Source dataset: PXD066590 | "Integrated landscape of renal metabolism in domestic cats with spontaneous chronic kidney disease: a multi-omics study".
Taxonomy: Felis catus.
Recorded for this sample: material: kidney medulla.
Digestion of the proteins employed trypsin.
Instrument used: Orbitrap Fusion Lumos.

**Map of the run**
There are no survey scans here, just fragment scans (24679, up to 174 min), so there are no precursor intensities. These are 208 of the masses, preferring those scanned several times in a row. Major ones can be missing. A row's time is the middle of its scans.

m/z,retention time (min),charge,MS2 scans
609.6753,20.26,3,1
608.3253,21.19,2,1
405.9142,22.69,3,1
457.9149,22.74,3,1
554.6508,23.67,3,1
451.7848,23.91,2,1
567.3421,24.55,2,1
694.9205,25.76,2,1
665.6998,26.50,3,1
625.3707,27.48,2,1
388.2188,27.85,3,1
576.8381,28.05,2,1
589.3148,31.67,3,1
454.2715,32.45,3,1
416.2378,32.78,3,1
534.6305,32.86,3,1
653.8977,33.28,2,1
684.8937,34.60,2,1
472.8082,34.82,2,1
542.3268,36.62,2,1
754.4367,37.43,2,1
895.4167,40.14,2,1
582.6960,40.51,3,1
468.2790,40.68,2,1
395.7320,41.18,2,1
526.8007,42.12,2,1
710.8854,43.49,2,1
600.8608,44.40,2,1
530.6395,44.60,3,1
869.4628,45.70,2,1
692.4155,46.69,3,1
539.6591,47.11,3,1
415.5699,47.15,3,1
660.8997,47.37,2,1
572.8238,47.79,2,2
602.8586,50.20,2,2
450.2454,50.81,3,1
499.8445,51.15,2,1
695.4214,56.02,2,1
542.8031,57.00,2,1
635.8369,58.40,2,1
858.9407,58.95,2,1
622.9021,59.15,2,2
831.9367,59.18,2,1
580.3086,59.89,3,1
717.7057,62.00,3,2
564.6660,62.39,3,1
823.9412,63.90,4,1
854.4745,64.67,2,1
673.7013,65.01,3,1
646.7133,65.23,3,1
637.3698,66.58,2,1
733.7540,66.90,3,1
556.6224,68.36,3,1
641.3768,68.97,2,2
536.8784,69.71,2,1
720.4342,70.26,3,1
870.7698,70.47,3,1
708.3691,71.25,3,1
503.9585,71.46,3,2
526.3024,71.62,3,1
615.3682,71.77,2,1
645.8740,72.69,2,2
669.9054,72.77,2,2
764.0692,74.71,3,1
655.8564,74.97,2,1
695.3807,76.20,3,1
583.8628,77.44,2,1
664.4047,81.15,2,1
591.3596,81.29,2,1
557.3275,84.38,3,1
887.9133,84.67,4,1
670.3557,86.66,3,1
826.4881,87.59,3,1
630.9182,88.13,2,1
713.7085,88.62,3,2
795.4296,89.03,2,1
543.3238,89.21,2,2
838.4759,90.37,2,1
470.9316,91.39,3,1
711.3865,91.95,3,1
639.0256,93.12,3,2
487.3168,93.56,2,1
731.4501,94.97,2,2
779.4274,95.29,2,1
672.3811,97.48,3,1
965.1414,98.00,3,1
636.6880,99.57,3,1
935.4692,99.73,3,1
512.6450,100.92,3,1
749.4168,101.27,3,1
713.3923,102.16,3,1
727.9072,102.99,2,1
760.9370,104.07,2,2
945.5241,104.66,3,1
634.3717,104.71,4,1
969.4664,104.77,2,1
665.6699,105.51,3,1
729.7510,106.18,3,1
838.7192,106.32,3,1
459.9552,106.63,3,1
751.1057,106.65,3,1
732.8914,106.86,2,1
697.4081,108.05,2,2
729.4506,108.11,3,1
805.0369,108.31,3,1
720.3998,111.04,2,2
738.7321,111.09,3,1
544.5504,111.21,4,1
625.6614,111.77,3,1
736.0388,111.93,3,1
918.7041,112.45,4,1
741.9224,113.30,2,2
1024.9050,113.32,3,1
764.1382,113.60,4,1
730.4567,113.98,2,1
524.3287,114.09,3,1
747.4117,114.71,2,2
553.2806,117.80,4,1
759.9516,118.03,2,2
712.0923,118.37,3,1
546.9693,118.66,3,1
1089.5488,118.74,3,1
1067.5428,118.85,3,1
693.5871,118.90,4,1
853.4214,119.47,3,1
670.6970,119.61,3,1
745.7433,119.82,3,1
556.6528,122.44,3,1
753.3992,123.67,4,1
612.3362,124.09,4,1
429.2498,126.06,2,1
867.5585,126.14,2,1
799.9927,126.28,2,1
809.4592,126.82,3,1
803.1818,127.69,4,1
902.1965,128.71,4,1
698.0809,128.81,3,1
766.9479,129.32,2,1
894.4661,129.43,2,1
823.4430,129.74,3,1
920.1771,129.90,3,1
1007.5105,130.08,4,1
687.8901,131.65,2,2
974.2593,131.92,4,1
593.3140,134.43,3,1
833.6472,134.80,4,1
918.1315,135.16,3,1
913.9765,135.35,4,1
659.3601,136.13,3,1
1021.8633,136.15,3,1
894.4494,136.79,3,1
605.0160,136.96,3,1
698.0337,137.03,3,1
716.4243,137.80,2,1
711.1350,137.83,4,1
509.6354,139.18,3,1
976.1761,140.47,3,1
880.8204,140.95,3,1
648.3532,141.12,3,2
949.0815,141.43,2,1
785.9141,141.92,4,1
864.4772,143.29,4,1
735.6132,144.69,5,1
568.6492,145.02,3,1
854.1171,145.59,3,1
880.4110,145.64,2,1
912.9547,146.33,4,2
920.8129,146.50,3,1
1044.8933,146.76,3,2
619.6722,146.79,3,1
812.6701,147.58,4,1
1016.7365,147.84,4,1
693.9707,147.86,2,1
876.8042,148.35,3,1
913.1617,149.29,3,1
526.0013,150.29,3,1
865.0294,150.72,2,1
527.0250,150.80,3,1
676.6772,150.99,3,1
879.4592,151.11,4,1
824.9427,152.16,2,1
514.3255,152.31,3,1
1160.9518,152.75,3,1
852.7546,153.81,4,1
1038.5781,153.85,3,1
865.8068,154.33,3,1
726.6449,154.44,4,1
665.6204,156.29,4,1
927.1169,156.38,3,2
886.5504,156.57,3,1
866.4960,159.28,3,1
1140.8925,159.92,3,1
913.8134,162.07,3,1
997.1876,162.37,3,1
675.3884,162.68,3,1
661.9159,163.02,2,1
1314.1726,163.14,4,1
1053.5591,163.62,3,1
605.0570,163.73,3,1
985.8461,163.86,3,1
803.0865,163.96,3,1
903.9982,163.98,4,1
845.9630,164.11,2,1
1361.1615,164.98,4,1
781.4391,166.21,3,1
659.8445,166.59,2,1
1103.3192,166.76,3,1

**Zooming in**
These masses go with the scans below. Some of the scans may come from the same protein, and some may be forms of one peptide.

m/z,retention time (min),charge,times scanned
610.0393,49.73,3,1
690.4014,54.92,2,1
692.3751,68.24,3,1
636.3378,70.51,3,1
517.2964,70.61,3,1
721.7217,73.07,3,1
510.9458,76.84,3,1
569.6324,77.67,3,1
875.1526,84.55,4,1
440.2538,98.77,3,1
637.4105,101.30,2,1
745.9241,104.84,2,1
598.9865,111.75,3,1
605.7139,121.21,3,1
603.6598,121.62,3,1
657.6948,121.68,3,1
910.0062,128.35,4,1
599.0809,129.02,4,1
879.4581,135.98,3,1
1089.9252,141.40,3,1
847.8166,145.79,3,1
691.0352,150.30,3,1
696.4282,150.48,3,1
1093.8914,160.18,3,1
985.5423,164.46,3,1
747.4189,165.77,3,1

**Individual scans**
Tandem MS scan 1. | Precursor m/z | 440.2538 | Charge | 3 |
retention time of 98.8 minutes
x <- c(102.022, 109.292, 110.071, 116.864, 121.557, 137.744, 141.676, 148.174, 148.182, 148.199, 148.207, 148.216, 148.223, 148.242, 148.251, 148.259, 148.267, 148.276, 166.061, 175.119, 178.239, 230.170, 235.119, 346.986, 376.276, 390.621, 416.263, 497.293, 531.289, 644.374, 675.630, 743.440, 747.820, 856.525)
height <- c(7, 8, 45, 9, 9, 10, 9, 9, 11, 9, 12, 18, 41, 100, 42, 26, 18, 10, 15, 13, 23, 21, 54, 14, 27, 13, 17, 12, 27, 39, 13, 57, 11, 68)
Best candidate: none found

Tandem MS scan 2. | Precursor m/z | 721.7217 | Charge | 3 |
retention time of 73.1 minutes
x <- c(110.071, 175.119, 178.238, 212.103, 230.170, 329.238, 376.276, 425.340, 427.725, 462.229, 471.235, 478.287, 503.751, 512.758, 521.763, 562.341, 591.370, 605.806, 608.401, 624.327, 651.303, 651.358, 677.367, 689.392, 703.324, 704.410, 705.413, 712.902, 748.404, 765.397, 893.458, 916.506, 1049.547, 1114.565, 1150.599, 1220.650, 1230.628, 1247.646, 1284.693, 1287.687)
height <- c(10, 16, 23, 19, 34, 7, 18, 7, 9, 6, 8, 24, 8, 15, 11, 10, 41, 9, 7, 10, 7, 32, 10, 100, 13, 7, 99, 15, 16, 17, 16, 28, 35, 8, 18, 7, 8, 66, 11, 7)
Best candidate: (tmt)-FTLNPNPTGVQNPHIER
Probability correct: 99%
Runners-up: nothing close
Protein: mitogen-activated protein kinase kinase (MAP2K4, A0ABI8A3P4)
Interpreted peaks: [(110.071, "imm. H"), (175.119, "y1+"), (212.103, "internal-NP"), (230.170, "intact tag"), (478.287, "b2+"), (591.370, "b3+"), (624.327, "y11++"), (651.358, "y5+"), (705.413, "b4+"), (765.397, "y6+"), (893.458, "y7+"), (916.506, "b6+"), (1049.547, "y9+"), (1150.599, "y10+"), (1230.628, "y11-NH3+"), (1247.646, "y11+")]

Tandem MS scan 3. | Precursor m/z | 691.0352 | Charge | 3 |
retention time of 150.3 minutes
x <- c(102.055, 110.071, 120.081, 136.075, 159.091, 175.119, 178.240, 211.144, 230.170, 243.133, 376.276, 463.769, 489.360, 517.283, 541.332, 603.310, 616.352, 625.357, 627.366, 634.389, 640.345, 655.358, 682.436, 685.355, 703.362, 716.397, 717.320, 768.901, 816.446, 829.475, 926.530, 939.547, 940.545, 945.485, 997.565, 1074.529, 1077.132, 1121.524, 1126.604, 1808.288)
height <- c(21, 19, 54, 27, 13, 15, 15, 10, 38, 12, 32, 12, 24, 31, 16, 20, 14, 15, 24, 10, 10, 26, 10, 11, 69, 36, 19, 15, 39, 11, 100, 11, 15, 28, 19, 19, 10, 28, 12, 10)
Best candidate: (tmt)-EASWLEEAPLLEEAVR
Probability correct: 99%
Runners-up: nothing close
Protein: Anion exchange protein (SLC4A1, A0ABI7ZBZ1)
Interpreted peaks: [(102.055, "imm. E"), (159.091, "imm. W"), (175.119, "y1+"), (211.144, "internal-PL"), (230.170, "intact tag"), (243.133, "internal-LE"), (463.769, "y8++"), (517.283, "b3+"), (603.310, "y5+"), (685.355, "prec-NH3+++"), (703.362, "b4+"), (716.397, "y6+"), (768.901, "y13-H2O++"), (816.446, "b5+"), (829.475, "y7+"), (926.530, "y8+"), (945.485, "b6+"), (997.565, "y9+"), (1074.529, "b7+"), (1126.604, "y10+")]

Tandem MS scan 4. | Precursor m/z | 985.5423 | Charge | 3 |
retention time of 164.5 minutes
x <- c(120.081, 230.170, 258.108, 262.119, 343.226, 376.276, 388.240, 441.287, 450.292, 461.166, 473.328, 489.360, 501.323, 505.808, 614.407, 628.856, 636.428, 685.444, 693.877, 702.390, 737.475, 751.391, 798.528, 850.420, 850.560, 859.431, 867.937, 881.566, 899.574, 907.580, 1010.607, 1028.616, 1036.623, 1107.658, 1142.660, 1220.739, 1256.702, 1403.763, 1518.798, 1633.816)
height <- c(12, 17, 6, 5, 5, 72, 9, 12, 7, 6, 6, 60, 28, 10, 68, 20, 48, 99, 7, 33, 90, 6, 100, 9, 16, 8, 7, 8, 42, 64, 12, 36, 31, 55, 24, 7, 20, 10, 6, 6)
Best candidate: (tmt)-GTLLALTENNFDDTIAEGITFIK(tmt)
Probability correct: 99%
Runners-up: nothing close
Protein: protein disulfide-isomerase (TXNDC5, A0ABI7XHH0)
Interpreted peaks: [(120.081, "imm. F"), (230.170, "intact tag"), (258.108, "internal-AEG"), (262.119, "internal-NF"), (376.276, "y1+"), (388.240, "b2+"), (473.328, "a3+"), (489.360, "y2+"), (501.323, "b3+"), (614.407, "b4+"), (636.428, "y3+"), (685.444, "b5+"), (737.475, "y4+"), (798.528, "b6+"), (850.560, "y5+"), (881.566, "b7-H2O+"), (899.574, "b7+"), (907.580, "y6+"), (1010.607, "b8-H2O+"), (1028.616, "b8+"), (1036.623, "y7+"), (1107.658, "y8+"), (1142.660, "b9+"), (1220.739, "y9+"), (1256.702, "b10+"), (1403.763, "b11+"), (1518.798, "b12+"), (1633.816, "b13+")]

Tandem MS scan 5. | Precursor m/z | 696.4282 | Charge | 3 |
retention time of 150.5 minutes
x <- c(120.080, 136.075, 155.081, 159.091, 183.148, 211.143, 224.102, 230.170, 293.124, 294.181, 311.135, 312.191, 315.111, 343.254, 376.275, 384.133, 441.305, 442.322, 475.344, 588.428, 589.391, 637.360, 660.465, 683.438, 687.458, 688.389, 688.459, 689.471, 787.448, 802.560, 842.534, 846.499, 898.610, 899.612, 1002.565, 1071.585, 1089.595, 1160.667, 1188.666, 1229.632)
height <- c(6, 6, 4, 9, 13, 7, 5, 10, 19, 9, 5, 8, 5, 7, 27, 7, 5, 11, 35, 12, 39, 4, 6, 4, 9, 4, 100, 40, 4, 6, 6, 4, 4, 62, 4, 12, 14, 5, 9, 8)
Best candidate: (tmt)-IVFVPGC(cam)SVPLTIVK(tmt)
Probability correct: 99%
Runners-up: nothing close
Protein: Arginine--tRNA ligase, cytoplasmic (WWC1, A0ABI7YVE8)
Interpreted peaks: [(120.080, "imm. F"), (155.081, "internal-PG"), (183.148, "internal-PL-CO"), (211.143, "internal-PL"), (230.170, "intact tag"), (294.181, "internal-PLT-H2O"), (312.191, "internal-PLT"), (315.111, "internal-PGC(cam)"), (343.254, "b1+"), (376.275, "y1+"), (441.305, "y6-H2O++"), (442.322, "b2+"), (475.344, "y2+"), (588.428, "y3+"), (589.391, "b3+"), (660.465, "a4+"), (688.459, "b4+"), (689.471, "y4+"), (802.560, "y5+"), (842.534, "b6+"), (899.612, "y6+"), (1002.565, "b7+"), (1071.585, "b8-H2O+"), (1089.595, "b8+"), (1160.667, "a9+"), (1188.666, "b9+")]

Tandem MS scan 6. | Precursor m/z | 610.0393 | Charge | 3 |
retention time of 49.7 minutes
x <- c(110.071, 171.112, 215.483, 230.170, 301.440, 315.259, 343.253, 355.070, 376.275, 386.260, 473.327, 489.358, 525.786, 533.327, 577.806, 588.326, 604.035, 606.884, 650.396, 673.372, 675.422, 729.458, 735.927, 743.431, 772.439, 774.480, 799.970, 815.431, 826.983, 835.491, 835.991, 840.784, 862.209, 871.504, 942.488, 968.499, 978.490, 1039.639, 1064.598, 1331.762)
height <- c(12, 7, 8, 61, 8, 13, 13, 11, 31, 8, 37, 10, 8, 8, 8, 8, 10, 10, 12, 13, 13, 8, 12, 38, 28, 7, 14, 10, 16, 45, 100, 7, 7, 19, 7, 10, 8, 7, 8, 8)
Best candidate: (tmt)-LGESGVVLSQRPK(tmt)
Probability correct: 99%
Runners-up: nothing close
Protein: Sex hormone-binding globulin (SHBG, A0ABI8A7Z9)
Interpreted peaks: [(230.170, "intact tag"), (315.259, "a1+"), (343.253, "b1+"), (376.275, "y1+"), (473.327, "y2+"), (604.035, "prec-H2O+++"), (606.884, "y9++"), (650.396, "y10++"), (673.372, "b5+"), (743.431, "y12++"), (772.439, "b6+"), (871.504, "b7+"), (1039.639, "y7-NH3+")]

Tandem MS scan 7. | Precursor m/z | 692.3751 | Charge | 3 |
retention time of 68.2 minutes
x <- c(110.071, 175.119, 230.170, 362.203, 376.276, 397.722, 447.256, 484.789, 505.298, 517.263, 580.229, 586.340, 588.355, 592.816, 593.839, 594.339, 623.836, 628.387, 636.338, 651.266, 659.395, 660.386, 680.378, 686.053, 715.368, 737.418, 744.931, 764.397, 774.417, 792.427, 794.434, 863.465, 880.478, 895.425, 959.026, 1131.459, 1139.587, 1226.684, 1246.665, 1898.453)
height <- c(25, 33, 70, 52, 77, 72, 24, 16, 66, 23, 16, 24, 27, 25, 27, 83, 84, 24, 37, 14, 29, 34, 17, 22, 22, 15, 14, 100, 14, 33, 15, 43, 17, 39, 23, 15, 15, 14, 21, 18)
Best candidate: (tmt)-LDAGHAVYQVSEAEK(tmt)
Probability correct: 98%
Runners-up: nothing close
Protein: VWFA domain-containing protein (VWA8, A0ABI7Y807)
Interpreted peaks: [(110.071, "imm. H"), (230.170, "intact tag"), (362.203, "b5++"), (376.276, "y1+"), (397.722, "b6++"), (447.256, "b7++"), (586.340, "b4+"), (592.816, "b9++"), (774.417, "y5-H2O+"), (792.427, "y5+"), (794.434, "b6+")]

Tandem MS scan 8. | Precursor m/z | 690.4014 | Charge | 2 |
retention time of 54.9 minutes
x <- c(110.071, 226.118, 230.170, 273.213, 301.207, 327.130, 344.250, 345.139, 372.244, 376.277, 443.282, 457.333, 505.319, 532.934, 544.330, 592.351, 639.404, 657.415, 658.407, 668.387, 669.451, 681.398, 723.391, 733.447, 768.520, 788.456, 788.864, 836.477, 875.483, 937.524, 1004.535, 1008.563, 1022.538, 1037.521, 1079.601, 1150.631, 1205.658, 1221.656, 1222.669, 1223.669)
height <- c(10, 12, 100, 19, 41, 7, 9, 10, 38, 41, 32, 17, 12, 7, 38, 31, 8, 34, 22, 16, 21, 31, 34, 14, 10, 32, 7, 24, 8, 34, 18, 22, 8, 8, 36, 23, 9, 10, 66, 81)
Best candidate: (tmt)-AAATLMSEK(tmt)
Probability correct: 99%
Runners-up: nothing close
Protein: Anion exchange protein (SLC4A1, A0ABI7ZBZ1)
Interpreted peaks: [(230.170, "intact tag"), (273.213, "a1+"), (301.207, "b1+"), (344.250, "a2+"), (372.244, "b2+"), (376.277, "y1+"), (443.282, "b3+"), (505.319, "y2+"), (544.330, "b4+"), (592.351, "y3+"), (639.404, "b5-H2O+"), (657.415, "b5+"), (681.398, "prec-H2O++"), (723.391, "y4+"), (788.456, "b6+"), (836.477, "y5+"), (875.483, "b7+"), (937.524, "y6+"), (1004.535, "b8+"), (1008.563, "y7+"), (1079.601, "y8+")]

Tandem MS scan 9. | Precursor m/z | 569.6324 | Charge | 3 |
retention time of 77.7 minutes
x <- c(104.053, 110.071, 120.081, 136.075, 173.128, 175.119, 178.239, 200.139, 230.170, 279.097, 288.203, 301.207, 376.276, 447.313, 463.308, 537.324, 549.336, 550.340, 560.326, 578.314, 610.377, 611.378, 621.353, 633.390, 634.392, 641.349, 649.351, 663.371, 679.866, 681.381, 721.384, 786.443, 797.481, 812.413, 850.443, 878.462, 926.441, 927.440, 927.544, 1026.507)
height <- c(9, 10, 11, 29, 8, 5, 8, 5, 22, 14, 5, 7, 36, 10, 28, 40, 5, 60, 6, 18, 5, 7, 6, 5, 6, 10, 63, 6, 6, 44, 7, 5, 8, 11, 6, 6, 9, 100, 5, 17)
Best candidate: (tmt)-AYGGAYDVMSSK(tmt)
Probability correct: 99%
Runners-up: nothing close
Protein: Propionyl-CoA carboxylase beta chain, mitochondrial (PCCB, A0ABI7ZI80)
Interpreted peaks: [(104.053, "imm. M"), (136.075, "imm. Y"), (230.170, "intact tag"), (279.097, "internal-YD"), (301.207, "b1+"), (376.276, "y1+"), (463.308, "y2+"), (550.340, "y3+"), (578.314, "b4+"), (621.353, "a5+"), (649.351, "b5+"), (663.371, "y4-H2O+"), (681.381, "y4+"), (812.413, "b6+"), (927.440, "b7+"), (1026.507, "b8+")]

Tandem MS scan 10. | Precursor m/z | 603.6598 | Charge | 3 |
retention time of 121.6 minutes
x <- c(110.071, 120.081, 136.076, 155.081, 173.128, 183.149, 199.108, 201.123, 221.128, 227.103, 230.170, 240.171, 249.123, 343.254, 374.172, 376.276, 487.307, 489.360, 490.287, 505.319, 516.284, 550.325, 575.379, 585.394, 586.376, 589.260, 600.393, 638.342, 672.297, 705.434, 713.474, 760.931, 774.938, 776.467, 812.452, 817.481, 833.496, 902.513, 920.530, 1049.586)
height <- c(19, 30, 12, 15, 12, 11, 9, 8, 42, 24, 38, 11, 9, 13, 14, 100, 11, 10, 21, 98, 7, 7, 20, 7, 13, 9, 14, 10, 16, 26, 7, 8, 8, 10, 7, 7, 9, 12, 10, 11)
Best candidate: TFGPIPEFSGATVEK(tmt)
Probability correct: 99%
Runners-up: nothing close
Protein: L-gulonate 3-dehydrogenase (CRYL1, A0ABI7YSW0)
Interpreted peaks: [(120.081, "imm. F"), (155.081, "internal-GP"), (173.128, "internal-TV-CO"), (199.108, "internal-PE-CO"), (201.123, "internal-TV"), (221.128, "a2+"), (227.103, "internal-PE"), (230.170, "intact tag"), (249.123, "b2+"), (374.172, "internal-PEF"), (376.276, "y1+"), (487.307, "y2-H2O+"), (505.319, "y2+"), (516.284, "b5+"), (586.376, "y3-H2O+"), (589.260, "internal-PEFSGA"), (638.342, "y10-H2O++"), (705.434, "y4+"), (776.467, "y5+"), (833.496, "y6+"), (902.513, "y7-H2O+"), (920.530, "y7+"), (1049.586, "y8-H2O+")]

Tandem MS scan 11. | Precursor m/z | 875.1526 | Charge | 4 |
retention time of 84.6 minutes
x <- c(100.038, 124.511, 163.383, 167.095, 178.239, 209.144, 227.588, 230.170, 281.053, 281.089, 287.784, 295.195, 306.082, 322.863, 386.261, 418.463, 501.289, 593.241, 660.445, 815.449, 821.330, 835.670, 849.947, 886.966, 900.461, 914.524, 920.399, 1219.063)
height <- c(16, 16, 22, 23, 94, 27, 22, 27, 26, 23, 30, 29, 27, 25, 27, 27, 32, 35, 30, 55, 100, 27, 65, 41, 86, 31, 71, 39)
Best candidate: (tmt)-GVDVSQVAWQGRGETPC(cam)SC(cam)C(cam)IVNNC(cam)NGSR picked at isotope +1
Probability correct: 90%
Runners-up: nothing close
Protein: Carbohydrate kinase PfkB domain-containing protein (KHK, A0ABI7XFM4)
Interpreted peaks: [(230.170, "intact tag"), (386.261, "b2+"), (501.289, "b3+"), (593.241, "y5+"), (815.449, "b6+"), (821.330, "y7+"), (849.947, "b14++"), (900.461, "b15++"), (914.524, "b7+"), (920.399, "y8+")]

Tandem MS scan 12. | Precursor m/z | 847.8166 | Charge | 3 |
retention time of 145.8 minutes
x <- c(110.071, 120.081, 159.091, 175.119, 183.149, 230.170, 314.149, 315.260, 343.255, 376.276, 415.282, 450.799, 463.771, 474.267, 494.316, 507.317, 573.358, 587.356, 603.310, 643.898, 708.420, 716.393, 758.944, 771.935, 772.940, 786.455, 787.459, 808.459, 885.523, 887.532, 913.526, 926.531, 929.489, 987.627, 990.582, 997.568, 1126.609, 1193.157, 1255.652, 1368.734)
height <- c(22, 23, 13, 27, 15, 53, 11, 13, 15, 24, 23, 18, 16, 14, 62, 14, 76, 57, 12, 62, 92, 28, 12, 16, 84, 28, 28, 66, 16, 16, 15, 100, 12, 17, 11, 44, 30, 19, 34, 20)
Compared with scan 3, this peptide measures about 470.34 Da heavier. Shared peaks include that scan's y1+, y5+, y6+, y8+, y8++, y9+ and y10+. Shifted by that mass: that scan's b3+ to 987.627 (b5+ here).
Best candidate: (tmt)-LK(tmt)EASWLEEAPLLEEAVR
Probability correct: 99%
Runners-up: nothing close
Protein: Anion exchange protein (SLC4A1, A0ABI7ZBZ1)
Interpreted peaks: [(159.091, "imm. W"), (175.119, "y1+"), (230.170, "intact tag"), (315.260, "a1+"), (343.255, "b1+"), (415.282, "b3++"), (450.799, "b4++"), (463.771, "y8++"), (474.267, "y4+"), (494.316, "b5++"), (587.356, "b6++"), (603.310, "y5+"), (643.898, "b7++"), (708.420, "b8++"), (716.393, "y6+"), (772.940, "b9++"), (808.459, "b10++"), (913.526, "b12++"), (926.531, "y8+"), (987.627, "b5+"), (997.568, "y9+"), (1126.609, "y10+"), (1255.652, "y11+"), (1368.734, "y12+")]

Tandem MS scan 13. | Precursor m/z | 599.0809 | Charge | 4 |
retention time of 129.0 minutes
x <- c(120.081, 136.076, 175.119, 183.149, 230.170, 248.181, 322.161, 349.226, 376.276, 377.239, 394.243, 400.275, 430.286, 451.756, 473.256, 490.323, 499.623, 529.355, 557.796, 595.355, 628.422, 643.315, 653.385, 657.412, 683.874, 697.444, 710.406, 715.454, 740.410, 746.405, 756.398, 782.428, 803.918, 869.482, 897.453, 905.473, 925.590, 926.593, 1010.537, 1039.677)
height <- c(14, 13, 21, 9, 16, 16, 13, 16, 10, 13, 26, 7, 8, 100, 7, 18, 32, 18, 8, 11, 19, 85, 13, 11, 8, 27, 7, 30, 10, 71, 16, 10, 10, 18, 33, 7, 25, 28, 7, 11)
Best candidate: (tmt)-FIYEDLIRPDDRETLLR
Probability correct: 99%
Runners-up: nothing close
Protein: Anion exchange protein (SLC4A1, A0ABI7ZBZ1)
Interpreted peaks: [(120.081, "imm. F"), (136.076, "imm. Y"), (175.119, "y1+"), (230.170, "intact tag"), (377.239, "b1+"), (394.243, "y6++"), (451.756, "y7++"), (490.323, "b2+"), (499.623, "y12+++"), (557.796, "y9++"), (653.385, "b3+"), (683.874, "y11-NH3++"), (746.405, "b10++"), (782.428, "b4+"), (803.918, "b11++"), (897.453, "b5+"), (1010.537, "b6+")]
Probably mixed in: (tmt)-SIVVSPILIPENQR [z=3] - b2+ 430.286, b3+ 529.355, b4+ 628.422, y5+ 643.315, b5+ 715.454, y6+ 756.398, y7+ 869.482, b7+ 925.590

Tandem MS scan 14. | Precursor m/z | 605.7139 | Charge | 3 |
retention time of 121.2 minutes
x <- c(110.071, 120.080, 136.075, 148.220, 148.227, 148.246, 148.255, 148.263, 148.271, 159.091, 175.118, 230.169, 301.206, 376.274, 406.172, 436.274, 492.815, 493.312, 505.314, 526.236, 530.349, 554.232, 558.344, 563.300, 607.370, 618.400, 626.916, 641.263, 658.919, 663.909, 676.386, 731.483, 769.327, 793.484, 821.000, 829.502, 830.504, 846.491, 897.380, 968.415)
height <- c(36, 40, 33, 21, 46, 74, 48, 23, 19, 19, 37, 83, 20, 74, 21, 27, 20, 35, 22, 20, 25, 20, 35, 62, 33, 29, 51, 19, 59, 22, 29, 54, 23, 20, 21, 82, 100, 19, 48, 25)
Best candidate: (tmt)-AFDILGIK(tmt)PVQR
Probability correct: 99%
Runners-up: nothing close
Protein: Arginine--tRNA ligase, cytoplasmic (WWC1, A0ABI7YVE8)
Interpreted peaks: [(120.080, "imm. F"), (175.118, "y1+"), (230.169, "intact tag"), (301.206, "b1+"), (563.300, "b3+"), (618.400, "y9-NH3++"), (626.916, "y9++"), (658.919, "b8++"), (676.386, "b4+"), (821.000, "b11++"), (846.491, "b6+")]

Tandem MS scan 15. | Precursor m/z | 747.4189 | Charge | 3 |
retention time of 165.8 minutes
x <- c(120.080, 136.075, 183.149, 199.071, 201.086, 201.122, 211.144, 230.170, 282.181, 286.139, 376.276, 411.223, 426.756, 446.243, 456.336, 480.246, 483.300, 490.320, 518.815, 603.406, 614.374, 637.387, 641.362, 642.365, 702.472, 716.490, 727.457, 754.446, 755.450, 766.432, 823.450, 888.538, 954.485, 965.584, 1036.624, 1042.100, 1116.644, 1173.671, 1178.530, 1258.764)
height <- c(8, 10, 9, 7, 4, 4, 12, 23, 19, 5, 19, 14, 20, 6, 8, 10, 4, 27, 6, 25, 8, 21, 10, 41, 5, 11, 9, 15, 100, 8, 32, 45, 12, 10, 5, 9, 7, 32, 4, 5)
Best candidate: (tmt)-FLILGDIDGLMGEFNK(tmt)
Probability correct: 99%
Runners-up: nothing close
Protein: Nuclear pore complex protein (NUP107, A0ABI7WW22)
Interpreted peaks: [(120.080, "imm. F"), (230.170, "intact tag"), (286.139, "internal-LGD"), (376.276, "y1+"), (490.320, "b2+"), (603.406, "b3+"), (637.387, "y3+"), (716.490, "b4+"), (766.432, "y4+"), (823.450, "y5+"), (888.538, "b6+"), (954.485, "y6+"), (1116.644, "b8+"), (1173.671, "b9+")]

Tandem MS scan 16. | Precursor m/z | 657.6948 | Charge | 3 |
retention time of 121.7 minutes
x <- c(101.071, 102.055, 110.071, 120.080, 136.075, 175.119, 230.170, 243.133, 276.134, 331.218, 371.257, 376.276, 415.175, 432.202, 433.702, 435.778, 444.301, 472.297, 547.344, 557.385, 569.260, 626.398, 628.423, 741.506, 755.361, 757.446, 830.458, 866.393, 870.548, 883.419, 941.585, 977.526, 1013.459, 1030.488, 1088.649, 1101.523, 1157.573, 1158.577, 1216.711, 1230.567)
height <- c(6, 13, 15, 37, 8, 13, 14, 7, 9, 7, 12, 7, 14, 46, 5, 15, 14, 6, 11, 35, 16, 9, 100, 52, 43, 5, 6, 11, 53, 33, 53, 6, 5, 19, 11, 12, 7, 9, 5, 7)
Best candidate: (tmt)-TLLALEAFQVSHPC(cam)R
Probability correct: 99%
Runners-up: nothing close
Protein: maleylacetoacetate isomerase (GSTZ1, A0ABI7ZNH4)
Interpreted peaks: [(101.071, "imm. Q"), (102.055, "imm. E"), (110.071, "imm. H"), (120.080, "imm. F"), (175.119, "y1+"), (230.170, "intact tag"), (243.133, "internal-LE"), (276.134, "internal-FQ"), (331.218, "b1+"), (415.175, "y3-NH3+"), (432.202, "y3+"), (433.702, "y7-NH3++"), (444.301, "b2+"), (557.385, "b3+"), (569.260, "y4+"), (628.423, "b4+"), (741.506, "b5+"), (755.361, "y6+"), (866.393, "y7-NH3+"), (870.548, "b6+"), (883.419, "y7+"), (941.585, "b7+"), (1013.459, "y8-NH3+"), (1030.488, "y8+"), (1088.649, "b8+"), (1101.523, "y9+"), (1216.711, "b9+"), (1230.567, "y10+")]

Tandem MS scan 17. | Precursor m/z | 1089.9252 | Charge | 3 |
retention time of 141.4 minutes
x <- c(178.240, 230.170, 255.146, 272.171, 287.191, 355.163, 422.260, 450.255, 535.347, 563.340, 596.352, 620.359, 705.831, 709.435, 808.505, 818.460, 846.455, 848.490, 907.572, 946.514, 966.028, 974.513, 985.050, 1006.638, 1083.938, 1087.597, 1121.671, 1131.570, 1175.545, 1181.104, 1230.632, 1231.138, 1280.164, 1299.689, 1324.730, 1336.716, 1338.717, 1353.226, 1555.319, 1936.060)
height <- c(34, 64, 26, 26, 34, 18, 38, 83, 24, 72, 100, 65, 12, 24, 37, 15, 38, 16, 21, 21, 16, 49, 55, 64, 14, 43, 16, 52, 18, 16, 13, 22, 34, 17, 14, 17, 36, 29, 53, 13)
Best candidate: (tmt)-GYLGPEQLPDC(cam)LK(tmt)GC(cam)DVVVIPAGVPR
Probability correct: 99%
Runners-up: nothing close
Protein: Malate dehydrogenase, mitochondrial (MDH2, K0J107)
Interpreted peaks: [(230.170, "intact tag"), (255.146, "y2-NH3+"), (272.171, "y2+"), (287.191, "b1+"), (355.163, "internal-PEQ"), (422.260, "a2+"), (450.255, "b2+"), (535.347, "a3+"), (563.340, "b3+"), (596.352, "y6+"), (620.359, "b4+"), (709.435, "y7+"), (808.505, "y8+"), (818.460, "a6+"), (846.455, "b6+"), (848.490, "y14++"), (907.572, "y9+"), (946.514, "a7+"), (974.513, "b7+"), (985.050, "y16++"), (1006.638, "y10+"), (1087.597, "b8+"), (1121.671, "y11+"), (1131.570, "b16++"), (1181.104, "b17++"), (1230.632, "b18++"), (1231.138, "b18++ M+1"), (1280.164, "b19++"), (1299.689, "b10+"), (1336.716, "b20++"), (1338.717, "y13+"), (1353.226, "y23++")]

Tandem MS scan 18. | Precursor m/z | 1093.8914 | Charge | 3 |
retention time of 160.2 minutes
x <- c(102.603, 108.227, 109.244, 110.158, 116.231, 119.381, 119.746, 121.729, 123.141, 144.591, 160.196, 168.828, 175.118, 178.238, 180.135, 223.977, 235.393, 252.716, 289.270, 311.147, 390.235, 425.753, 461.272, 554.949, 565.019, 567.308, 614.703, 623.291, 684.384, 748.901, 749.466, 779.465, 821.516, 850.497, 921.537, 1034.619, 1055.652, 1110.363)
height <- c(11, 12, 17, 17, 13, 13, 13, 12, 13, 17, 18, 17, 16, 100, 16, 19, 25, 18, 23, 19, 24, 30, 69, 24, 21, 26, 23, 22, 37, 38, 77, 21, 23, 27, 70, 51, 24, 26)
Best candidate: (tmt)-HEAVLAALFGEEVMEEMSEQAPGPLPLR
Probability correct: 90%
Runners-up: nothing close
Protein: Multimerin 2 (MMRN2, A0ABI7WMI4)
Interpreted peaks: [(175.118, "y1+"), (390.235, "b5++"), (425.753, "b6++"), (461.272, "b7++"), (567.308, "b3+"), (684.384, "b11++"), (748.901, "b12++"), (749.466, "y7+"), (779.465, "b5+"), (850.497, "b6+"), (921.537, "b7+"), (1034.619, "b8+")]

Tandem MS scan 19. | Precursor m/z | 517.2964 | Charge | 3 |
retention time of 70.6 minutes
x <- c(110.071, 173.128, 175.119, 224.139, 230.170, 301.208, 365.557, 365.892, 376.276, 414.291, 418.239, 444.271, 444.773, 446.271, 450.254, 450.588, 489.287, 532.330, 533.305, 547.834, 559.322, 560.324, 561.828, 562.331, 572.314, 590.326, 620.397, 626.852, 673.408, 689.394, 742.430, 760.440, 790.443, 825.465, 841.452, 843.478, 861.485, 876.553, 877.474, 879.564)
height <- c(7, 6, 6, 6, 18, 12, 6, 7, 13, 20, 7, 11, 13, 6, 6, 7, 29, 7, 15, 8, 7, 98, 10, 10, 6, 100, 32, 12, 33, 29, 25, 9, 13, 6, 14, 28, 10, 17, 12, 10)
Best candidate: (tmt)-TSAALSTVGSAISR
Probability correct: 99%
Runners-up: nothing close
Protein: TPD52 like 2 (TPD52L2, A0ABI7WT49)
Interpreted peaks: [(175.119, "y1+"), (230.170, "intact tag"), (446.271, "y4+"), (489.287, "b3+"), (532.330, "a4+"), (533.305, "y5+"), (560.324, "b4+"), (572.314, "y6-H2O+"), (590.326, "y6+"), (673.408, "b5+"), (689.394, "y7+"), (742.430, "b6-H2O+"), (760.440, "b6+"), (790.443, "y8+"), (843.478, "b7-H2O+"), (861.485, "b7+"), (877.474, "y9+")]

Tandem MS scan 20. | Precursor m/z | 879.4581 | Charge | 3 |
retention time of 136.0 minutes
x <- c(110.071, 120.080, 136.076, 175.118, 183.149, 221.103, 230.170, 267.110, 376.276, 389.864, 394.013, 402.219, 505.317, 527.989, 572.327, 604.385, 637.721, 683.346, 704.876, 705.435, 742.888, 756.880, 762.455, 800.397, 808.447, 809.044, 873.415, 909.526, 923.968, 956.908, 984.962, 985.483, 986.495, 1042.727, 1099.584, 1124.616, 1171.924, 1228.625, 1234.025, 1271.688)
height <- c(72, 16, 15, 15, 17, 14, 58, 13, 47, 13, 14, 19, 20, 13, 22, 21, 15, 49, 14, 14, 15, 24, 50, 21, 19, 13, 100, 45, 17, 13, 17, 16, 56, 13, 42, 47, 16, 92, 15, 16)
Best candidate: (tmt)-GDVAEGDLIEHFSQFGTVEK(tmt)
Probability correct: 99%
Runners-up: nothing close
Protein: RRM domain-containing protein (HNRNPA0, A0ABI7YT43)
Interpreted peaks: [(110.071, "imm. H"), (120.080, "imm. F"), (230.170, "intact tag"), (267.110, "internal-EH"), (376.276, "y1+"), (402.219, "b2+"), (505.317, "y2+"), (572.327, "b4+"), (604.385, "y3+"), (683.346, "b11++"), (704.876, "y10++"), (705.435, "y4+"), (756.880, "b12++"), (762.455, "y5+"), (800.397, "b13++"), (873.415, "b7+"), (909.526, "y6+"), (986.495, "b8+"), (1099.584, "b9+"), (1124.616, "y8+"), (1228.625, "b10+"), (1271.688, "y9+")]

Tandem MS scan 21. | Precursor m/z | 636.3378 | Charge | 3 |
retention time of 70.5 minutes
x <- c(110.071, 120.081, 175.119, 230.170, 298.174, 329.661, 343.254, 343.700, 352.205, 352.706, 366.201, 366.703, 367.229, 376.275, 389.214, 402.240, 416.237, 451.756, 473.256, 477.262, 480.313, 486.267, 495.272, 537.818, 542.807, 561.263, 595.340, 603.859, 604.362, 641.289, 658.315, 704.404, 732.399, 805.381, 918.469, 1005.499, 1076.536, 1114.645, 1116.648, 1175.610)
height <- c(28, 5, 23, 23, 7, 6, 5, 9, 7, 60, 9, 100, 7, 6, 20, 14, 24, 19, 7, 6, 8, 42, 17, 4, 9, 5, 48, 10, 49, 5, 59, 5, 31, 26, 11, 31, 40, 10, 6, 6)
Best candidate: (tmt)-HLDHVASLFPGDVDR
Probability correct: 99%
Runners-up: nothing close
Protein: Alpha-1,4 glucan phosphorylase (PYGL, A0ABI7VWS2)
Interpreted peaks: [(110.071, "imm. H"), (120.081, "imm. F"), (175.119, "y1+"), (230.170, "intact tag"), (298.174, "b3++"), (329.661, "y6++"), (366.703, "b4++"), (367.229, "b1+"), (389.214, "y3+"), (416.237, "b5++"), (451.756, "b6++"), (480.313, "b2+"), (486.267, "b7-H2O++"), (495.272, "b7++"), (542.807, "b8-H2O++"), (561.263, "y5+"), (595.340, "b3+"), (641.289, "y6-NH3+"), (658.315, "y6+"), (704.404, "a4+"), (732.399, "b4+"), (805.381, "y7+"), (918.469, "y8+"), (1005.499, "y9+"), (1076.536, "y10+"), (1175.610, "y11+")]

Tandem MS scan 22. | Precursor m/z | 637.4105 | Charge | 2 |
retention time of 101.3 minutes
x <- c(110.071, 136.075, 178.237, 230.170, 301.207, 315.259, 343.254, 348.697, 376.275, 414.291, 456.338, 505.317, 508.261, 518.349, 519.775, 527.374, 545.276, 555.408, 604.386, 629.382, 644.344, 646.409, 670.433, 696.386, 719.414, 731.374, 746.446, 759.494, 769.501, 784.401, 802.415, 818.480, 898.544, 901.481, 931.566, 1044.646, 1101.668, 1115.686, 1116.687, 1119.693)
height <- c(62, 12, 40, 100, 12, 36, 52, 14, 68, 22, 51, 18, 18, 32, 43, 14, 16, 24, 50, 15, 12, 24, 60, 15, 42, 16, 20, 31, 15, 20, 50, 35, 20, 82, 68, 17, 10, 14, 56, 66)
Best candidate: (tmt)-ILVDVEK(tmt)
Probability correct: 99%
Runners-up: nothing close
Protein: Alpha-1,4 glucan phosphorylase (PYGL, A0ABI7VWS2)
Interpreted peaks: [(230.170, "intact tag"), (315.259, "a1+"), (343.254, "b1+"), (376.275, "y1+"), (456.338, "b2+"), (505.317, "y2+"), (555.408, "b3+"), (604.386, "y3+"), (670.433, "b4+"), (719.414, "y4+"), (769.501, "b5+"), (818.480, "y5+"), (898.544, "b6+"), (931.566, "y6+")]

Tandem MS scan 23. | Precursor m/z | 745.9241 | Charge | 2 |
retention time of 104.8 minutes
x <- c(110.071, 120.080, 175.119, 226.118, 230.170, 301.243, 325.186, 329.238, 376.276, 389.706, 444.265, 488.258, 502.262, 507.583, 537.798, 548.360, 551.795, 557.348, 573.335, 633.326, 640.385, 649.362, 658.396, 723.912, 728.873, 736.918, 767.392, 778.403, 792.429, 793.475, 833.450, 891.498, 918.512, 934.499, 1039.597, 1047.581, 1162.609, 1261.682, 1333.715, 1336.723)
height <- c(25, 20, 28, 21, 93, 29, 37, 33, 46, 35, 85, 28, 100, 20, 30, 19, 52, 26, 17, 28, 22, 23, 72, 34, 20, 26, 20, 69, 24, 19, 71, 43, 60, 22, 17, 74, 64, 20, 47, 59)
Best candidate: (tmt)-VDLTPYPTISR
Probability correct: 99%
Runners-up: nothing close
Protein: maleylacetoacetate isomerase (GSTZ1, A0ABI7ZNH4)
Interpreted peaks: [(175.119, "y1+"), (230.170, "intact tag"), (301.243, "a1+"), (329.238, "b1+"), (444.265, "b2+"), (557.348, "b3+"), (573.335, "y5+"), (640.385, "b4-H2O+"), (658.396, "b4+"), (736.918, "prec-H2O++"), (833.450, "y7+"), (918.512, "b6+"), (934.499, "y8+"), (1047.581, "y9+"), (1162.609, "y10+")]

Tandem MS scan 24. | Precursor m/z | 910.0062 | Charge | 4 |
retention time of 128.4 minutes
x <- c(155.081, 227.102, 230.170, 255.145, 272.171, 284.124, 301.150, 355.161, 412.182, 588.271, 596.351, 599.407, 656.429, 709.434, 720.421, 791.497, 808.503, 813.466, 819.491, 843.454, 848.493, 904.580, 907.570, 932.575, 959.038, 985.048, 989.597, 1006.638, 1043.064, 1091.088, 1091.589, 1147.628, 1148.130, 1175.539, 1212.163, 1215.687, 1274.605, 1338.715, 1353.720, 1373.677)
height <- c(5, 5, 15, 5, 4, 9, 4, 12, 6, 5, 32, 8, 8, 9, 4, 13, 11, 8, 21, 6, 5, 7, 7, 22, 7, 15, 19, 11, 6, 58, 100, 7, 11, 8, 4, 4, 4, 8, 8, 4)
Relative to scan 17, this peptide measures about 369.24 Da heavier. The peaks in common include scan 17's y6+, y7+, y8+, y9+, y10+, y13+, y14++ and y16++. Moved by the same mass: scan 17's b1+ to 656.429 (b5+ here), b2+ to 819.491 (b6+ here), b3+ to 932.575 (b7+ here), b4+ to 989.597 (b8+ here), b6+ to 1215.687 (b10+ here).
Best candidate: AAVK(tmt)GYLGPEQLPDC(cam)LK(tmt)GC(cam)DVVVIPAGVPR
Probability correct: 99%
Runners-up: nothing close
Protein: Malate dehydrogenase, mitochondrial (MDH2, K0J107)
Interpreted peaks: [(155.081, "internal-GP"), (227.102, "internal-PE"), (230.170, "intact tag"), (255.145, "y2-NH3+"), (272.171, "y2+"), (284.124, "internal-GPE"), (355.161, "internal-PEQ"), (412.182, "internal-GPEQ"), (596.351, "y6+"), (599.407, "b4+"), (656.429, "b5+"), (709.434, "y7+"), (791.497, "a6+"), (808.503, "y8+"), (819.491, "b6+"), (843.454, "internal-PDC(cam)LK(tmt)"), (848.493, "y14++"), (904.580, "a7+"), (907.570, "y9+"), (932.575, "b7+"), (985.048, "y16++"), (989.597, "b8+"), (1006.638, "y10+"), (1091.088, "y18++"), (1091.589, "y18++ M+1"), (1147.628, "y19++"), (1148.130, "y19++ M+1"), (1215.687, "b10+"), (1338.715, "y13+")]

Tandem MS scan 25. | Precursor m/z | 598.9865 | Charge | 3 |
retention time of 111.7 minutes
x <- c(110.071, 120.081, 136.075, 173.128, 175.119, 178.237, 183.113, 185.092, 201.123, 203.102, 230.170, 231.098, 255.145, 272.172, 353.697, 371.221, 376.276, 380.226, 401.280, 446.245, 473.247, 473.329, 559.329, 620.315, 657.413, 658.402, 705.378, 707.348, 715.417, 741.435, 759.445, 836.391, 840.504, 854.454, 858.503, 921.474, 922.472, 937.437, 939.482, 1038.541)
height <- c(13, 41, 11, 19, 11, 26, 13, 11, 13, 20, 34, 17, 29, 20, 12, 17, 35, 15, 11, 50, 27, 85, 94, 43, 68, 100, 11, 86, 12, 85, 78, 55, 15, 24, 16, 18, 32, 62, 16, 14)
Best candidate: (tmt)-SELVTVTESFSNPR
Probability correct: 99%
Runners-up: nothing close
Protein: Platelet endothelial cell adhesion molecule (PECAM1, A0ABI7ZV61)
Interpreted peaks: [(120.081, "imm. F"), (173.128, "internal-VT-CO"), (175.119, "y1+"), (183.113, "internal-VT-H2O"), (201.123, "internal-VT"), (203.102, "internal-TE-CO"), (230.170, "intact tag"), (231.098, "internal-TE"), (255.145, "y2-NH3+"), (272.172, "y2+"), (446.245, "b2+"), (473.247, "y4+"), (559.329, "b3+"), (620.315, "y5+"), (658.402, "b4+"), (707.348, "y6+"), (741.435, "b5-H2O+"), (759.445, "b5+"), (836.391, "y7+"), (840.504, "b6-H2O+"), (937.437, "y8+")]

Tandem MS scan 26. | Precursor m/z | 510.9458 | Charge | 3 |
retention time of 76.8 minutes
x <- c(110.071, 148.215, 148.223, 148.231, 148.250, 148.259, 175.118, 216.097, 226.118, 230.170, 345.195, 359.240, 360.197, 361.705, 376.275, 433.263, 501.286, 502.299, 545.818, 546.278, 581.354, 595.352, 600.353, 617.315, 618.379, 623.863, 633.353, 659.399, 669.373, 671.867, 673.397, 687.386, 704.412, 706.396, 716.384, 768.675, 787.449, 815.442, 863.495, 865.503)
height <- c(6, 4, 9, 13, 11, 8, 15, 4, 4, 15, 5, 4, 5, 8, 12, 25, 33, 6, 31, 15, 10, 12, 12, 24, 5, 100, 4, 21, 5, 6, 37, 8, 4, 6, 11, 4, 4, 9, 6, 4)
Best candidate: (tmt)-GVDVSQVAWQGR
Probability correct: 99%
Runners-up: nothing close
Protein: Carbohydrate kinase PfkB domain-containing protein (KHK, A0ABI7XFM4)
Interpreted peaks: [(175.118, "y1+"), (230.170, "intact tag"), (360.197, "y3+"), (501.286, "b3+"), (546.278, "y4+"), (600.353, "b4+"), (617.315, "y5+"), (669.373, "b5-H2O+"), (687.386, "b5+"), (716.384, "y6+"), (787.449, "a6+"), (815.442, "b6+")]

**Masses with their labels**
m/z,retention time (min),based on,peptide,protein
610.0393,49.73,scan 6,(tmt)-LGESGVVLSQRPK(tmt),SHBG
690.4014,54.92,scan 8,(tmt)-AAATLMSEK(tmt),SLC4A1
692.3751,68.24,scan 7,(tmt)-LDAGHAVYQVSEAEK(tmt),VWA8
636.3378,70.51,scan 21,(tmt)-HLDHVASLFPGDVDR,PYGL
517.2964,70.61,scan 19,(tmt)-TSAALSTVGSAISR,TPD52L2
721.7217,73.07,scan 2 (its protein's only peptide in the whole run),(tmt)-FTLNPNPTGVQNPHIER,MAP2K4 (rests on one peptide)
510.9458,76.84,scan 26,(tmt)-GVDVSQVAWQGR,KHK
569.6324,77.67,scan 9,(tmt)-AYGGAYDVMSSK(tmt),PCCB
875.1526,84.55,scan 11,(tmt)-GVDVSQVAWQGRGETPC(cam)SC(cam)C(cam)IVNNC(cam)NGSR picked at isotope +1,KHK
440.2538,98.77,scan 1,no label,-
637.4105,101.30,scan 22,(tmt)-ILVDVEK(tmt),PYGL
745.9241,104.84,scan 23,(tmt)-VDLTPYPTISR,GSTZ1
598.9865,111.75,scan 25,(tmt)-SELVTVTESFSNPR,PECAM1
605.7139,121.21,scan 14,(tmt)-AFDILGIK(tmt)PVQR,WWC1
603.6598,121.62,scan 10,TFGPIPEFSGATVEK(tmt),CRYL1
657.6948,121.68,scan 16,(tmt)-TLLALEAFQVSHPC(cam)R,GSTZ1
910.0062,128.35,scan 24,AAVK(tmt)GYLGPEQLPDC(cam)LK(tmt)GC(cam)DVVVIPAGVPR,MDH2
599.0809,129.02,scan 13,(tmt)-FIYEDLIRPDDRETLLR,SLC4A1
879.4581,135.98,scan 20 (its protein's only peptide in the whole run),(tmt)-GDVAEGDLIEHFSQFGTVEK(tmt),HNRNPA0 (rests on one peptide)
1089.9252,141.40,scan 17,(tmt)-GYLGPEQLPDC(cam)LK(tmt)GC(cam)DVVVIPAGVPR,MDH2
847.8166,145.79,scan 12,(tmt)-LK(tmt)EASWLEEAPLLEEAVR,SLC4A1
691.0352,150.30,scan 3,(tmt)-EASWLEEAPLLEEAVR,SLC4A1
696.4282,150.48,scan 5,(tmt)-IVFVPGC(cam)SVPLTIVK(tmt),WWC1
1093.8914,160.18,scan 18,(tmt)-HEAVLAALFGEEVMEEMSEQAPGPLPLR,MMRN2
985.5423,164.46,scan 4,(tmt)-GTLLALTENNFDDTIAEGITFIK(tmt),TXNDC5
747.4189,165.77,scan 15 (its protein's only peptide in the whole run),(tmt)-FLILGDIDGLMGEFNK(tmt),NUP107 (rests on one peptide)

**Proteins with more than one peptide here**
- Scans 3, 8, 12 and 13: 4 peptides of Anion exchange protein (SLC4A1, A0ABI7ZBZ1). These scans cover residues 175-191, 284-301 and 328-336 of its 960 residues.
- Scans 5 and 14: 2 peptides of Arginine--tRNA ligase, cytoplasmic (WWC1, A0ABI7YVE8). These scans cover residues 1512-1526 and 1797-1808 of its 1809 residues.
- Scans 11 and 26: 2 peptides of Carbohydrate kinase PfkB domain-containing protein (KHK, A0ABI7XFM4). These scans cover residues 125-153 of its 343 residues.
- Scans 16 and 23: 2 peptides of maleylacetoacetate isomerase (GSTZ1, A0ABI7ZNH4). These scans cover residues 179-189 and 193-207 of its 217 residues.
- Scans 17 and 24: 2 peptides of Malate dehydrogenase, mitochondrial (MDH2, K0J107). These scans cover residues 75-104 of its 338 residues.
- Scans 21 and 22: 2 peptides of Alpha-1,4 glucan phosphorylase (PYGL, A0ABI7VWS2). These scans cover residues 383-389 and 441-455 of its 873 residues.